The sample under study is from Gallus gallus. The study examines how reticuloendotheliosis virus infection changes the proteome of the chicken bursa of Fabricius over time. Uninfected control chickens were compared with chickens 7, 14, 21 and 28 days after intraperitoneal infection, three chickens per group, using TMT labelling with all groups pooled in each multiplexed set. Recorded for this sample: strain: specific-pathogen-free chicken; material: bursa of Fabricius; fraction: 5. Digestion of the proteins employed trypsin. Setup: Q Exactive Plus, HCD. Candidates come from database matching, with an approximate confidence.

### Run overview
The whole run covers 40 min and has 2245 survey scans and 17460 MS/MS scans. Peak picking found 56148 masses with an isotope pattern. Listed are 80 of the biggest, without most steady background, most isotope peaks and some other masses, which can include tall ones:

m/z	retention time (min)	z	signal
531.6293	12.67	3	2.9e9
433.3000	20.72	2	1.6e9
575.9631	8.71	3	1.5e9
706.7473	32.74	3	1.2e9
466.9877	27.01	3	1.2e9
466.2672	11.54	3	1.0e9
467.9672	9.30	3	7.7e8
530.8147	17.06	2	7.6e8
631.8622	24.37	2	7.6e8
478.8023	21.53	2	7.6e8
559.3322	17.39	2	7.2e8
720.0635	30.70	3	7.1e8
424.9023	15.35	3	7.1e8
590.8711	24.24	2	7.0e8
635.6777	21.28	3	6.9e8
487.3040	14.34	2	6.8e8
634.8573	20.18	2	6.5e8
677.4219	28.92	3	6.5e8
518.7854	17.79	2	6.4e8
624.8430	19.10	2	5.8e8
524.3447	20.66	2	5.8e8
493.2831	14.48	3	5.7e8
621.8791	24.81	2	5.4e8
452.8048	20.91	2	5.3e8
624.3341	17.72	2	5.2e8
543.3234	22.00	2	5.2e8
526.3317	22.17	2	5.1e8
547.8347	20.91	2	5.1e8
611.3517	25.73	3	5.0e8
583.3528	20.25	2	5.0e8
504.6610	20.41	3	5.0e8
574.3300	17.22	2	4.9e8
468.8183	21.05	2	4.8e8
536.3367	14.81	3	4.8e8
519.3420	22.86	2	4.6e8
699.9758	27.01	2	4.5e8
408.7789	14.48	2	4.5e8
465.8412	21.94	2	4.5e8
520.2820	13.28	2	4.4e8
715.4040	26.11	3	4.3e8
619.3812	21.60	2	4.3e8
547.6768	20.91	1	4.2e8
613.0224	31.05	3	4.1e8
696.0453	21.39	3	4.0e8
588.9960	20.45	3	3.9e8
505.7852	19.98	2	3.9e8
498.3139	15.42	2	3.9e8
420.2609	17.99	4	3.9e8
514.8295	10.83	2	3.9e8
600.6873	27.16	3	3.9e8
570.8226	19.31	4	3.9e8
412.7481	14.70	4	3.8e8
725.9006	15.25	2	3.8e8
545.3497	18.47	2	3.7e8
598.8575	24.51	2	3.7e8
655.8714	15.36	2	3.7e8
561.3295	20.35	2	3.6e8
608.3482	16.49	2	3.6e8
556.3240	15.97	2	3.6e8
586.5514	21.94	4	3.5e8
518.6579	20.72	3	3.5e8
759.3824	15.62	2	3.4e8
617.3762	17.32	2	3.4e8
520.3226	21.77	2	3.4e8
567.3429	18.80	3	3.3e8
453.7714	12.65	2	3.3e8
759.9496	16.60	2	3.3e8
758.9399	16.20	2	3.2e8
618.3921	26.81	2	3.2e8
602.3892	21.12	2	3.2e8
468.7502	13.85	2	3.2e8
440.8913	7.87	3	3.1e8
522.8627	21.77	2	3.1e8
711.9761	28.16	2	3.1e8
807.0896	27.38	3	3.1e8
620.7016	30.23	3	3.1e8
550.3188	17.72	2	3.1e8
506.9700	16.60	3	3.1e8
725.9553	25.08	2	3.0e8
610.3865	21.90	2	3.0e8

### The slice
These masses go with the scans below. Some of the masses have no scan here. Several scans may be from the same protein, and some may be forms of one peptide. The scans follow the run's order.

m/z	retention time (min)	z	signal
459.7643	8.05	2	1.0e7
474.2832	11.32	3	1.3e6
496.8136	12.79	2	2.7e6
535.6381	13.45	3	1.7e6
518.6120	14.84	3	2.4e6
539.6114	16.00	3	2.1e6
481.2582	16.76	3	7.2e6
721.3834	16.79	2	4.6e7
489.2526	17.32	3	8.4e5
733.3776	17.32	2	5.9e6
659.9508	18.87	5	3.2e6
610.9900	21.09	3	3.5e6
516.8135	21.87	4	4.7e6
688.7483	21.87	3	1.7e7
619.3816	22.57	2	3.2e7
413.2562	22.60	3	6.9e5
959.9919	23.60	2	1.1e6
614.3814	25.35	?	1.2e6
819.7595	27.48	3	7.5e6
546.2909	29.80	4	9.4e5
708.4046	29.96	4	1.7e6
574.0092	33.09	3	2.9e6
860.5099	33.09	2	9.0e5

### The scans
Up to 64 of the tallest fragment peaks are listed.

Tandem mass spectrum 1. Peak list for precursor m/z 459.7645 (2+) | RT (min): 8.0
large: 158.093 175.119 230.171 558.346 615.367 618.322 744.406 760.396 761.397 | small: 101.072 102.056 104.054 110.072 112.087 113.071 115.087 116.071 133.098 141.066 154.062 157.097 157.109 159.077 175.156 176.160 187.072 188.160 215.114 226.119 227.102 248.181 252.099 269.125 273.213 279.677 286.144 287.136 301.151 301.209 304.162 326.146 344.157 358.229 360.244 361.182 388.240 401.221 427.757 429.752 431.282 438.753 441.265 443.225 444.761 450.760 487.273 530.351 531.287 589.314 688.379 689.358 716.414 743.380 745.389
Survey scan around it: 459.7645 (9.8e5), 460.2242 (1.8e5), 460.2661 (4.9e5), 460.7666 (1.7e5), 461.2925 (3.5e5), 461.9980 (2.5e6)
Call: [+229.1629]-ASAVGER - 0.60
Source protein: Beta-hexosaminidase (HEXB, F1NTQ2), if the peptide is right
Peak annotations: 102.056 [immonium E], 112.087 [immonium R-17], 141.066 [internal SA-18], 157.097 [internal VG], 157.109 [y1-18], 158.093 [y1-17], 159.077 [internal SA], 175.119 [y1], 187.072 [internal GE], 230.171 [intact tag], 273.213 [a1], 287.136 [y2-17], 301.151 [y6-17^2], 301.209 [b1], 304.162 [y2], 344.157 [y3-17], 360.244 [a2], 361.182 [y3], 388.240 [b2], 431.282 [a3], 441.265 [b3-18], 443.225 [y4-17], 450.760 [parent-18^2], 530.351 [a4], 531.287 [y5], 558.346 [b4], 615.367 [b5], 618.322 [y6], 716.414 [a6], 744.406 [b6]

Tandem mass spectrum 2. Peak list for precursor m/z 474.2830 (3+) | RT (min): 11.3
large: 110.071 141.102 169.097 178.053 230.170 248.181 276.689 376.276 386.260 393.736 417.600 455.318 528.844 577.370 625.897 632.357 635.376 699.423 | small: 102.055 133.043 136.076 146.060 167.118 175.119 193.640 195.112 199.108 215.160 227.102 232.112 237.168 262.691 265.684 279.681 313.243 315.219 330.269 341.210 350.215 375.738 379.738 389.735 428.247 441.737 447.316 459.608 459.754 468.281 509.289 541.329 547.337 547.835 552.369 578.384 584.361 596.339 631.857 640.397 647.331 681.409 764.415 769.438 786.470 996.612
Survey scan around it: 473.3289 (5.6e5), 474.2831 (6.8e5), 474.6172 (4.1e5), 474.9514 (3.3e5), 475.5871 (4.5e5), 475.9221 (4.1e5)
Call: [+229.1629]-RATVEC[+57.0215]VK[+229.1629] - 0.98
Source protein: Cold shock domain-containing protein E1 (CSDE1, A0A8V0ZY56)
Peak annotations: 102.055 [immonium E], 133.043 [immonium C(cam)], 193.640 [b1^2], 230.170 [intact tag], 279.681 [b3^2], 376.276 [y1], 393.736 [b5^2], 468.281 [parent-18^3], 509.289 [y7-18^2], 541.329 [b3-17], 635.376 [y3], 640.397 [b4-17], 764.415 [y4], 769.438 [b5-17], 786.470 [b5]

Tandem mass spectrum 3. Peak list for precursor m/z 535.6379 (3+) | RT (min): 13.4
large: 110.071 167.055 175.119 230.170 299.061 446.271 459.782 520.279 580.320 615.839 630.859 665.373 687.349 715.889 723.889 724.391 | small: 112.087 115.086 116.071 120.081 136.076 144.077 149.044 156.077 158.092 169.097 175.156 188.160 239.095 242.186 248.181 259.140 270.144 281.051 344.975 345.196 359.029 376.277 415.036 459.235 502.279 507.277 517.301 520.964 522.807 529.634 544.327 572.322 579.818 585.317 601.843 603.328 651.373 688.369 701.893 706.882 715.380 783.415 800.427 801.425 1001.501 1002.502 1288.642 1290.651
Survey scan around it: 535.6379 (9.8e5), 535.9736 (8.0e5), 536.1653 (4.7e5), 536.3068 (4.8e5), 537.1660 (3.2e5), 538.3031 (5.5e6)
Call: [+229.1629]-DNLDK[+229.1629]DAVTR - 0.99
Source protein: BTB domain and CNC homolog 2 (BACH2, A0A3Q2UDQ5)
Peak annotations: 112.087 [immonium R-17], 158.092 [y1-17], 175.119 [y1], 230.170 [intact tag], 259.140 [y2-17], 345.196 [b1], 446.271 [y4], 459.235 [b2], 459.782 [y6^2], 522.807 [b5^2], 529.634 [parent-18^3], 544.327 [a3], 572.322 [b3], 580.320 [b6^2], 615.839 [b7^2], 630.859 [y9^2], 665.373 [b8^2], 687.349 [b4]

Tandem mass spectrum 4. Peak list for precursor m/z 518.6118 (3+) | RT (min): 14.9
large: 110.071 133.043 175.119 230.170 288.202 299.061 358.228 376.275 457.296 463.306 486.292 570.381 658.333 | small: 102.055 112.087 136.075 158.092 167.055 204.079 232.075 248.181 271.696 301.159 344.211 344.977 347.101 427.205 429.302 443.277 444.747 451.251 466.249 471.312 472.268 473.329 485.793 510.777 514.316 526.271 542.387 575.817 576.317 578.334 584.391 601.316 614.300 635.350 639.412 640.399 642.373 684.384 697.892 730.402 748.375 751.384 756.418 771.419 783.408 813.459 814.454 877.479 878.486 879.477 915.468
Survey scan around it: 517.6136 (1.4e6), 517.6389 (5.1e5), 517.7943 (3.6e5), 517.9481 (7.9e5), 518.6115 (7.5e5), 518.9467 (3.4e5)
Call: [+229.1629]-NQEGLGSIVHDR - 0.99
Source protein: Dedicator of cytokinesis 9 (DOCK9, A0A8V0XJ63)
Peak annotations: 102.055 [immonium E], 110.071 [immonium H], 112.087 [immonium R-17], 158.092 [y1-17], 175.119 [y1], 230.170 [intact tag], 344.211 [b1], 427.205 [y3], 472.268 [b2], 526.271 [y4], 601.316 [b3], 658.333 [b4], 771.419 [b5], 783.408 [y7], 878.486 [y8-18], 915.468 [b7]

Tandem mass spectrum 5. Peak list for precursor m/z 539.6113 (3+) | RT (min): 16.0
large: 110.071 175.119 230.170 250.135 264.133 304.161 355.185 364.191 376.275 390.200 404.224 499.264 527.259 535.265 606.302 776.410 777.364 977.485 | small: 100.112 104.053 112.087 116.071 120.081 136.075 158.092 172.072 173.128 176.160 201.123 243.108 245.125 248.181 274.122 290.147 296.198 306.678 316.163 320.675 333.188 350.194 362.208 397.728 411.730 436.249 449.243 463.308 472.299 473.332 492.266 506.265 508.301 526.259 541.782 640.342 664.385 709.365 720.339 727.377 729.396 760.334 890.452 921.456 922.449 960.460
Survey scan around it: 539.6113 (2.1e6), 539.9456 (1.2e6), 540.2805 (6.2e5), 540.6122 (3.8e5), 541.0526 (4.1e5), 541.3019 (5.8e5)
Call: [+229.1629]-C[+57.0215]HLSLGNAMAASR - 0.99
Source protein: DnaJ homolog subfamily C member 7 (DNAJC7, A0A8V0ZT85)
Peak annotations: 104.053 [immonium M], 110.071 [immonium H], 112.087 [immonium R-17], 158.092 [y1-17], 172.072 [internal GN], 173.128 [internal LS-28], 175.119 [y1], 201.123 [internal LS], 230.170 [intact tag], 243.108 [internal GNA], 245.125 [y2-17], 264.133 [b2^2], 274.122 [internal AMA], 316.163 [y3-17], 320.675 [b3^2], 333.188 [y3], 355.185 [b4-18^2], 362.208 [a1], 364.191 [b4^2], 390.200 [b1], 404.224 [y4], 411.730 [b5-18^2], 449.243 [b6^2], 499.264 [a2], 506.265 [b7^2], 527.259 [b2], 535.265 [y5], 541.782 [b8^2], 606.302 [y6], 640.342 [b3], 709.365 [b4-18], 720.339 [y7], 727.377 [b4], 760.334 [y8-17], 777.364 [y8], 890.452 [y9], 960.460 [y10-17], 977.485 [y10]

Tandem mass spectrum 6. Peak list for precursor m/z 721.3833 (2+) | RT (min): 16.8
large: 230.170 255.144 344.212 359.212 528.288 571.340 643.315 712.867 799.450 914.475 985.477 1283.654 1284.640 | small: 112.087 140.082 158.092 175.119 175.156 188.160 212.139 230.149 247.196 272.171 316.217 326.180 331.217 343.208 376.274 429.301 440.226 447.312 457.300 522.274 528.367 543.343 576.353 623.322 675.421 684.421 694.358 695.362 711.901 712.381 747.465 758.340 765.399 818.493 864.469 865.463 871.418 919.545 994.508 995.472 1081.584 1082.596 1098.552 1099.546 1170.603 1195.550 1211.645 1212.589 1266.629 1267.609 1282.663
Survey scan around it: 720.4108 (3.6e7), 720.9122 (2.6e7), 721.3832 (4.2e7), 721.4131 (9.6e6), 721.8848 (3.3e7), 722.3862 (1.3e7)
Call: [+229.1629]-NINLDDANAPR - 0.99
Source protein: Cold shock domain-containing protein E1 (CSDE1, A0A8V0ZY56)
Peak annotations: 112.087 [immonium R-17], 158.092 [y1-17], 175.119 [y1], 230.170 [intact tag], 255.144 [y2-17], 272.171 [y2], 316.217 [a1], 326.180 [y3-17], 343.208 [y3], 344.212 [b1], 429.301 [a2], 440.226 [y4-17], 457.300 [b2], 528.288 [y5], 543.343 [a3], 571.340 [b3], 643.315 [y6], 684.421 [b4], 712.381 [parent-18^2], 712.867 [parent-17^2], 758.340 [y7], 799.450 [b5], 871.418 [y8], 914.475 [b6], 985.477 [y9], 1098.552 [y10], 1099.546 [b8], 1170.603 [b9]
Looks chimeric with: [+229.1629]-EYTAAVEAK[+229.1629], 2+, precursor 720.41. Ions: 376.274 [y1], 447.312 [y2], 522.274 [b2], 576.353 [y3], 623.322 [b3], 675.421 [y4], 694.358 [b4], 765.399 [b5], 864.469 [b6]

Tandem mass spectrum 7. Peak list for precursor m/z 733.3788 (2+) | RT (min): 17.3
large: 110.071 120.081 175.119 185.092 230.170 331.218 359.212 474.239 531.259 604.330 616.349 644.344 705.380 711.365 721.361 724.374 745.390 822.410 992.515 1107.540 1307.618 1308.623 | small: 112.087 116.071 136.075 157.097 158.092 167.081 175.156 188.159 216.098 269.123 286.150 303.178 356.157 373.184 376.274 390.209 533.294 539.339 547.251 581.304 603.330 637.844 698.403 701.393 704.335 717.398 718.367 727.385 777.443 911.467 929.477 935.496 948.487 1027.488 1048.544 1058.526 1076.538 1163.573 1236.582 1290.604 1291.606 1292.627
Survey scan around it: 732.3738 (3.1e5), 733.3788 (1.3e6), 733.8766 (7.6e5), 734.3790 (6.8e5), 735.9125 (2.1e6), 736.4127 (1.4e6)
Call: [+229.1629]-EDGITPSFSQR - 0.99
Source protein: Integrin subunit alpha 4 (ITGA4, A0A1D5PKL9)
Peak annotations: 112.087 [immonium R-17], 120.081 [immonium F], 157.097 [internal PS-28], 158.092 [y1-17], 167.081 [internal PS-18], 175.119 [y1], 185.092 [internal PS], 216.098 [internal SQ], 230.170 [intact tag], 286.150 [y2-17], 303.178 [y2], 331.218 [a1], 359.212 [b1], 373.184 [y3-17], 390.209 [y3], 474.239 [b2], 531.259 [b3], 547.251 [internal PSFSQ], 616.349 [a4], 644.344 [b4], 704.335 [y6-17], 717.398 [a5], 721.361 [y6], 724.374 [parent-18^2], 727.385 [b5-18], 745.390 [b5], 822.410 [y7], 911.467 [b7-18], 929.477 [b7], 935.496 [y8], 992.515 [y9], 1048.544 [a8], 1058.526 [b8-18], 1076.538 [b8], 1107.540 [y10], 1163.573 [b9]

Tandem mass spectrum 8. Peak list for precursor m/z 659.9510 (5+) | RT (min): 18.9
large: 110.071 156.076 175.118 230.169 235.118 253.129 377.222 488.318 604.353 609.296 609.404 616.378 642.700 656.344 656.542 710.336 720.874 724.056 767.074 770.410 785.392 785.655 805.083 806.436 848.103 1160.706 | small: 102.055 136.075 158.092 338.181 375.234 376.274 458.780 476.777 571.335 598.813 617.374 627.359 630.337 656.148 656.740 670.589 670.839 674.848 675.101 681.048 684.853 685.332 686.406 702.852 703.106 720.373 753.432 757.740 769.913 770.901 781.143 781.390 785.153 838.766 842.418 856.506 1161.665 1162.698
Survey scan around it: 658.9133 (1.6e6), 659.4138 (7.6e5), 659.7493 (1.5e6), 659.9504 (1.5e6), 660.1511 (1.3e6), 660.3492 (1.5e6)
Call: [+229.1629]-AEK[+229.1629]EYQFK[+229.1629]VDDEENEHQLSLR at M+1 - 0.99
Source protein: Nucleophosmin (NPM1, P16039)
Peak annotations: 102.055 [immonium E], 110.071 [immonium H], 136.075 [immonium Y], 158.092 [y1-17], 175.118 [y1], 230.169 [intact tag], 375.234 [y3], 377.222 [y6^2], 458.780 [b4^2], 488.318 [y4], 571.335 [b8^3], 604.353 [b9^3], 616.378 [y5], 642.700 [b10^3], 656.148 [parent-18^5], 656.344 [parent-17^5], 656.542 [parent-17^5 13C], 656.740 [parent-17^5 13C2], 681.048 [b11^3], 685.332 [y11^2], 724.056 [b12^3], 753.432 [y6], 767.074 [b13^3], 805.083 [b14^3], 848.103 [b15^3], 856.506 [b8^2]

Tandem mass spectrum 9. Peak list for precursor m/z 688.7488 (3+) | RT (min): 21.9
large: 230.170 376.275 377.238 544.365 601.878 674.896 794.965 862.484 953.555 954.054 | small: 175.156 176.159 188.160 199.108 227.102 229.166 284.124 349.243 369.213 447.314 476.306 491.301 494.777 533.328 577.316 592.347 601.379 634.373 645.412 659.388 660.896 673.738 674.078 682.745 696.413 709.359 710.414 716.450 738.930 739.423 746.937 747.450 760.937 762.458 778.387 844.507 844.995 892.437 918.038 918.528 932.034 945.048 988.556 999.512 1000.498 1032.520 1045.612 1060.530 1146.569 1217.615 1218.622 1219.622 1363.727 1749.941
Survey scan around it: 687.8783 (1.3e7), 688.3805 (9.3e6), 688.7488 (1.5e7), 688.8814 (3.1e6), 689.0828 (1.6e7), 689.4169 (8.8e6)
Call: [+229.1629]-FVGTIDK[+229.1629]EATPAK[+229.1629] - 0.99
Source protein: Cold shock domain-containing protein E1 (CSDE1, A0A8V0ZY56)
Peak annotations: 199.108 [internal TP], 230.170 [intact tag], 349.243 [a1], 376.275 [y1], 377.238 [b1], 447.314 [y2], 476.306 [b2], 533.328 [b3], 544.365 [y3], 601.878 [y7^2], 634.373 [b4], 645.412 [y4], 659.388 [y8^2], 674.896 [b8^2], 682.745 [parent-18^3], 710.414 [b9^2], 716.450 [y5], 760.937 [b10^2], 794.965 [y11^2], 844.507 [y12^2], 862.484 [b6]

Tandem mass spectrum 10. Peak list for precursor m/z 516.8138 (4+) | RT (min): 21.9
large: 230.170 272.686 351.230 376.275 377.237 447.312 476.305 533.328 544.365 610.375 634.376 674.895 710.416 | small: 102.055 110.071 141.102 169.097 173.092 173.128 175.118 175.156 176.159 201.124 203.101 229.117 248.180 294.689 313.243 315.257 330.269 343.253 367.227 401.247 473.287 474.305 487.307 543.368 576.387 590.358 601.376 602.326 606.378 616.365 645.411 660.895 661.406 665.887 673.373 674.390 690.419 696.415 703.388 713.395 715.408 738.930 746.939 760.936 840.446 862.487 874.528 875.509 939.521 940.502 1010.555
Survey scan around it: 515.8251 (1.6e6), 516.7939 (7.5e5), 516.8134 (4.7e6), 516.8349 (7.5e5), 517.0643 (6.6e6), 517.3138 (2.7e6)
The same neutral mass as scan 9, in a different charge state and at about the same time. Recurring here: that scan's b6, b8^2, b9^2, b10^2, y1, y2, y3 and y4.
Call: [+229.1629]-FVGTIDK[+229.1629]EATPAK[+229.1629] - 0.99
Source protein: Cold shock domain-containing protein E1 (CSDE1, A0A8V0ZY56)
Peak annotations: 102.055 [immonium E], 141.102 [internal PA-28], 169.097 [internal PA], 173.092 [internal AT], 201.124 [internal ID-28], 229.117 [internal ID], 230.170 [intact tag], 272.686 [y3^2], 376.275 [y1], 377.237 [b1], 447.312 [y2], 476.305 [b2], 487.307 [internal K[+229.1629]E], 533.328 [b3], 544.365 [y3], 601.376 [b7-18^2], 606.378 [a4], 610.375 [b7^2], 616.365 [b4-18], 634.376 [b4], 645.411 [y4], 665.887 [b8-18^2], 673.373 [internal DK[+229.1629]EA], 674.895 [b8^2], 710.416 [b9^2], 760.936 [b10^2], 862.487 [b6]

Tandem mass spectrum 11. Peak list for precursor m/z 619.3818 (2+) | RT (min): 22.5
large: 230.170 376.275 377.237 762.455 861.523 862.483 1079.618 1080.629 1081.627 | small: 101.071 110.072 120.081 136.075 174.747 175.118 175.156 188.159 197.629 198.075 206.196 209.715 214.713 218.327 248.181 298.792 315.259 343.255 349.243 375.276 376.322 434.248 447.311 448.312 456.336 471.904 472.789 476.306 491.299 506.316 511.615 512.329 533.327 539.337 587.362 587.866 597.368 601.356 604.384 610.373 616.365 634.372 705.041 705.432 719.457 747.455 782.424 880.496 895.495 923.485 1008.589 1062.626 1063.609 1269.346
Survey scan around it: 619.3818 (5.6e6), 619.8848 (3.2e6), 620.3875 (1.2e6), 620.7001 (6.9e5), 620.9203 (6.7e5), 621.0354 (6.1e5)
Relative to scan 9, the neutral mass is about 826.48 Da lighter. Recurring here: scan 9's b1, b2, b3, b4, b6 and y1.
Call: [+229.1629]-FVGTIDK[+229.1629] - 0.99
Source protein: Cold shock domain-containing protein E1 (CSDE1, A0A8V0ZY56)
Peak annotations: 120.081 [immonium F], 230.170 [intact tag], 349.243 [a1], 376.275 [y1], 377.237 [b1], 448.312 [a2], 476.306 [b2], 491.299 [y2], 533.327 [b3], 587.362 [y3-17], 604.384 [y3], 610.373 [parent-18^2], 616.365 [b4-18], 634.372 [b4], 705.432 [y4], 747.455 [b5], 762.455 [y5], 861.523 [y6], 862.483 [b6]

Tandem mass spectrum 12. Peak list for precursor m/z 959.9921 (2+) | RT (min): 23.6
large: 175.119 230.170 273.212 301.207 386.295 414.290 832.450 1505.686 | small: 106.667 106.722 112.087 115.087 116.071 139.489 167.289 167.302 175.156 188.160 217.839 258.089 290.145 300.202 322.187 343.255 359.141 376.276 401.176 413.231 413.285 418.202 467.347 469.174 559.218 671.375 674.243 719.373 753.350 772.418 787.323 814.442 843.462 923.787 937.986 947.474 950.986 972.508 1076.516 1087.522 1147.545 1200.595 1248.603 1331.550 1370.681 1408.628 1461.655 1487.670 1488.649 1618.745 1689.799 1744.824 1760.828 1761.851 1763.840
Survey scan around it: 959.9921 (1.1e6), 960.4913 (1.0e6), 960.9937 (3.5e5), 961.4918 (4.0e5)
Call: [+229.1629]-AIPC[+57.0215]TAEDLSTLQDR - 0.99
Source protein: Condensin-2 complex subunit D3 (NCAPD3, A0A8V1A9M5)
Peak annotations: 112.087 [immonium R-17], 175.119 [y1], 230.170 [intact tag], 258.089 [internal PC[+57.0215]], 273.212 [a1], 290.145 [y2], 301.207 [b1], 386.295 [a2], 401.176 [y3-17], 414.290 [b2], 418.202 [y3], 559.218 [internal PC[+57.0215]TAE], 671.375 [b4], 674.243 [internal PC[+57.0215]TAED], 719.373 [y6], 753.350 [y13^2], 772.418 [b5], 814.442 [y7-18], 832.450 [y7], 843.462 [b6], 947.474 [y8], 950.986 [parent-18^2], 972.508 [b7], 1076.516 [y9], 1087.522 [b8], 1147.545 [y10], 1200.595 [b9], 1248.603 [y11], 1370.681 [b11-18], 1408.628 [y12], 1487.670 [y13-18], 1488.649 [y13-17], 1505.686 [y13], 1618.745 [y14]

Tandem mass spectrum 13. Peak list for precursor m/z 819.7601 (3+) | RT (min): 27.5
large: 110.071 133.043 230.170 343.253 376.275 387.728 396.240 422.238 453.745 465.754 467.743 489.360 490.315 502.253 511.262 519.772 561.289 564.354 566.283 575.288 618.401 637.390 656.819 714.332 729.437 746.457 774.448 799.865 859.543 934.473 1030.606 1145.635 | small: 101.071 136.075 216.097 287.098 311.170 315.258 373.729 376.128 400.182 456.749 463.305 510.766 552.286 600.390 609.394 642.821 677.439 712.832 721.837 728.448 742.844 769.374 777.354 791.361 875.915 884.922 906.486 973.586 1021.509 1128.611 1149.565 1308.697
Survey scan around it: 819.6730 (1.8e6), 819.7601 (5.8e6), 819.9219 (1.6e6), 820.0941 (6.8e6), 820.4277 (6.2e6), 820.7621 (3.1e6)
Call: [+229.1629]-LFFHC[+57.0215]SQYN[+0.9840]GNLQELK[+229.1629] - 0.99
Source protein: Cold shock domain-containing protein E1 (CSDE1, A0A8V0ZY56)
Peak annotations: 101.071 [immonium Q], 110.071 [immonium H], 133.043 [immonium C(cam)], 136.075 [immonium Y], 216.097 [internal SQ], 230.170 [intact tag], 287.098 [internal N[+0.9840]GN], 315.258 [a1], 343.253 [b1], 373.729 [y4^2], 376.128 [internal C[+57.0215]SQ], 376.275 [y1], 387.728 [b4^2], 400.182 [internal N[+0.9840]GNL], 467.743 [b5^2], 489.360 [y2], 502.253 [b6-18^2], 511.262 [b6^2], 566.283 [b7-18^2], 575.288 [b7^2], 600.390 [y3-18], 609.394 [a3], 618.401 [y3], 637.390 [b3], 656.819 [b8^2], 714.332 [b9^2], 728.448 [y4-18], 729.437 [y4-17], 742.844 [b10^2], 746.457 [y4], 774.448 [b4], 799.865 [b11^2], 859.543 [y5], 906.486 [a5], 934.473 [b5], 973.586 [y6], 1021.509 [b6], 1030.606 [y7], 1128.611 [y8-17], 1145.635 [y8], 1149.565 [b7], 1308.697 [y9]

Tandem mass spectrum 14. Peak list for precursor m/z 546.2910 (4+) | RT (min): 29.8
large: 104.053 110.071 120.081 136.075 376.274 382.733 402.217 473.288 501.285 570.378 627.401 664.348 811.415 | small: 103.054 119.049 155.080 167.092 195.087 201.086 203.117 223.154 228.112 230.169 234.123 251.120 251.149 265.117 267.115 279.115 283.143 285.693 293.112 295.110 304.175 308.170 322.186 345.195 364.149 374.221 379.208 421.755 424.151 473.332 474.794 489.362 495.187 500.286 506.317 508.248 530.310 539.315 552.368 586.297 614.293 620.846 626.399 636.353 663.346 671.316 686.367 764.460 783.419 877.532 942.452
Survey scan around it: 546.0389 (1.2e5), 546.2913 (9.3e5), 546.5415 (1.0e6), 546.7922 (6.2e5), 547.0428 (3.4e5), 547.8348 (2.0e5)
Call: [+229.1629]-DGVYFMYEALHGPPK[+229.1629] - 0.99
Source protein: Adenylosuccinate synthetase isozyme 2 (ADSS2, A0A1D5PL45)
Peak annotations: 104.053 [immonium M], 110.071 [immonium H], 120.081 [immonium F], 136.075 [immonium Y], 155.080 [internal GP], 167.092 [internal HG-28], 195.087 [internal HG], 201.086 [internal EA], 223.154 [internal LH-28], 230.169 [intact tag], 251.120 [internal FM-28], 251.149 [internal LH], 265.117 [internal YE-28], 267.115 [internal MY-28], 279.115 [internal FM], 285.693 [y3^2], 293.112 [internal YE], 295.110 [internal MY], 308.170 [internal LHG], 322.186 [internal ALH], 345.195 [b1], 364.149 [internal YEA], 374.221 [a2], 376.274 [y1], 379.208 [internal ALHG], 382.733 [y5^2], 402.217 [b2], 424.151 [internal MYE], 473.288 [a3], 473.332 [y2], 474.794 [y7^2], 495.187 [internal MYEA], 501.285 [b3], 530.310 [y8-18^2], 539.315 [y8^2], 552.368 [y3-18], 570.378 [y3], 620.846 [y9^2], 627.401 [y4], 636.353 [a4], 664.348 [b4], 686.367 [y10^2], 764.460 [y5], 783.419 [a5], 811.415 [b5], 942.452 [b6]

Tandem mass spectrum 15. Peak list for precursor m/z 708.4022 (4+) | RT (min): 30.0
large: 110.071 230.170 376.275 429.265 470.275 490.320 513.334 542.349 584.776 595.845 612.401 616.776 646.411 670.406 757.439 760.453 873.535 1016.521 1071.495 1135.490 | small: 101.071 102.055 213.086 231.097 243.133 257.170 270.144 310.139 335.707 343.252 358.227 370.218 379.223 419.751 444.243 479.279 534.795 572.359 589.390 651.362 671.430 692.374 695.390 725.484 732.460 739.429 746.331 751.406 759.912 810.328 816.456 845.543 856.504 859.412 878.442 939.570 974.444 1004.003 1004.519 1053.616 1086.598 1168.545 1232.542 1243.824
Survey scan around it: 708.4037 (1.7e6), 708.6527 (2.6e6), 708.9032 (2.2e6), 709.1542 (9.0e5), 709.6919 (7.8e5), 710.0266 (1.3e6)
Call: [+229.1629]-QALQSVTELLEAQHNDVLVHK[+229.1629] - 0.99
Source protein: Condensin-2 complex subunit D3 (NCAPD3, A0A8V1A9M5)
Peak annotations: 101.071 [immonium Q], 102.055 [immonium E], 110.071 [immonium H], 230.170 [intact tag], 257.170 [y2^2], 358.227 [b1], 376.275 [y1], 429.265 [b2], 513.334 [y2], 542.349 [b3], 595.845 [y8^2], 612.401 [y3], 651.362 [y9-17^2], 670.406 [b4], 695.390 [y10^2], 725.484 [y4], 739.429 [b5-18], 751.406 [y11-17^2], 757.439 [b5], 759.912 [y11^2], 816.456 [y12^2], 856.504 [b6], 939.570 [y6], 1004.003 [b16^2], 1053.616 [y7], 1086.598 [b8]

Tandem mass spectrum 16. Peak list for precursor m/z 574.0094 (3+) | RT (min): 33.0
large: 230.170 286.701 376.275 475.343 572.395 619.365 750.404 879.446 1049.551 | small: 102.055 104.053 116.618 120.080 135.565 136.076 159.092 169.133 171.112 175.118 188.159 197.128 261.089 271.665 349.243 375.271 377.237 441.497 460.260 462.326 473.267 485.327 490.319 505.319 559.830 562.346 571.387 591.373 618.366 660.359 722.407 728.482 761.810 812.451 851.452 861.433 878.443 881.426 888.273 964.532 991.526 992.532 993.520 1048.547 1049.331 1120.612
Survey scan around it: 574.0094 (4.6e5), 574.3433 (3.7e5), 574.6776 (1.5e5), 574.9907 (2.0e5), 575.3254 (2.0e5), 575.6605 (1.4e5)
Call: [+229.1629]-FIEMELGVPVK[+229.1629] - 0.99
Source protein: Adenylosuccinate synthetase isozyme 2 (ADSS2, A0A1D5PL45)
Peak annotations: 102.055 [immonium E], 104.053 [immonium M], 120.080 [immonium F], 169.133 [internal VP-28], 171.112 [internal LG], 197.128 [internal VP], 230.170 [intact tag], 261.089 [internal EM], 286.701 [y3^2], 349.243 [a1], 376.275 [y1], 377.237 [b1], 462.326 [a2], 475.343 [y2], 490.319 [b2], 572.395 [y3], 591.373 [a3], 619.365 [b3], 722.407 [a4], 728.482 [y5], 750.404 [b4], 851.452 [a5], 861.433 [b5-18], 879.446 [b5], 964.532 [a6], 992.532 [b6], 1049.551 [b7]

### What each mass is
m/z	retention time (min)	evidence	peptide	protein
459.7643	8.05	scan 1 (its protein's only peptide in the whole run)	[+229.1629]-ASAVGER (uncertain)	HEXB, if the peptide is right (rests on one peptide)
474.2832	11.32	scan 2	[+229.1629]-RATVEC[+57.0215]VK[+229.1629]	CSDE1
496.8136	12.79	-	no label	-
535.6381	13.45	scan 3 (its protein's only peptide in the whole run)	[+229.1629]-DNLDK[+229.1629]DAVTR	BACH2 (rests on one peptide)
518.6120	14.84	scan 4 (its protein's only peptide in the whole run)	[+229.1629]-NQEGLGSIVHDR	DOCK9 (rests on one peptide)
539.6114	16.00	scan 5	[+229.1629]-C[+57.0215]HLSLGNAMAASR	DNAJC7
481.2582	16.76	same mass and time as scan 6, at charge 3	[+229.1629]-NINLDDANAPR	CSDE1
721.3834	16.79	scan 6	[+229.1629]-NINLDDANAPR	CSDE1
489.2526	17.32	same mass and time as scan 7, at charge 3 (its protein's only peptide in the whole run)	[+229.1629]-EDGITPSFSQR	ITGA4 (rests on one peptide)
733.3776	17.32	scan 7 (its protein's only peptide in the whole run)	[+229.1629]-EDGITPSFSQR	ITGA4 (rests on one peptide)
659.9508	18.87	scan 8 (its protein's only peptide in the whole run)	[+229.1629]-AEK[+229.1629]EYQFK[+229.1629]VDDEENEHQLSLR at M+1	NPM1 (rests on one peptide)
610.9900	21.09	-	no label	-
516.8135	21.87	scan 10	[+229.1629]-FVGTIDK[+229.1629]EATPAK[+229.1629]	CSDE1
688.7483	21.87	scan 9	[+229.1629]-FVGTIDK[+229.1629]EATPAK[+229.1629]	CSDE1
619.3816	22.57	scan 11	[+229.1629]-FVGTIDK[+229.1629]	CSDE1
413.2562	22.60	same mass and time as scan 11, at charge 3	[+229.1629]-FVGTIDK[+229.1629]	CSDE1
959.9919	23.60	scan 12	[+229.1629]-AIPC[+57.0215]TAEDLSTLQDR	NCAPD3
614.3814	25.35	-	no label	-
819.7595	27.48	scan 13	[+229.1629]-LFFHC[+57.0215]SQYN[+0.9840]GNLQELK[+229.1629]	CSDE1
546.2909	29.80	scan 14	[+229.1629]-DGVYFMYEALHGPPK[+229.1629]	ADSS2
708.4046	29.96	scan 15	[+229.1629]-QALQSVTELLEAQHNDVLVHK[+229.1629]	NCAPD3
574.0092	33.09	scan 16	[+229.1629]-FIEMELGVPVK[+229.1629]	ADSS2
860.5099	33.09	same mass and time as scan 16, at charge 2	[+229.1629]-FIEMELGVPVK[+229.1629]	ADSS2

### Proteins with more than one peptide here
- Scans 2, 6, 9, 10, 11 and 13: 5 peptides of Cold shock domain-containing protein E1 (CSDE1, A0A8V0ZY56). These scans cover residues 49-64, 428-440, 673-680 and 757-767 of its 796 residues.
- Scans 12 and 15: 2 peptides of Condensin-2 complex subunit D3 (NCAPD3, A0A8V1A9M5). These scans cover residues 582-596 and 607-627 of its 1498 residues.
- Scans 14 and 16: 2 peptides of Adenylosuccinate synthetase isozyme 2 (ADSS2, A0A1D5PL45). These scans cover residues 261-275 and 459-469 of its 484 residues.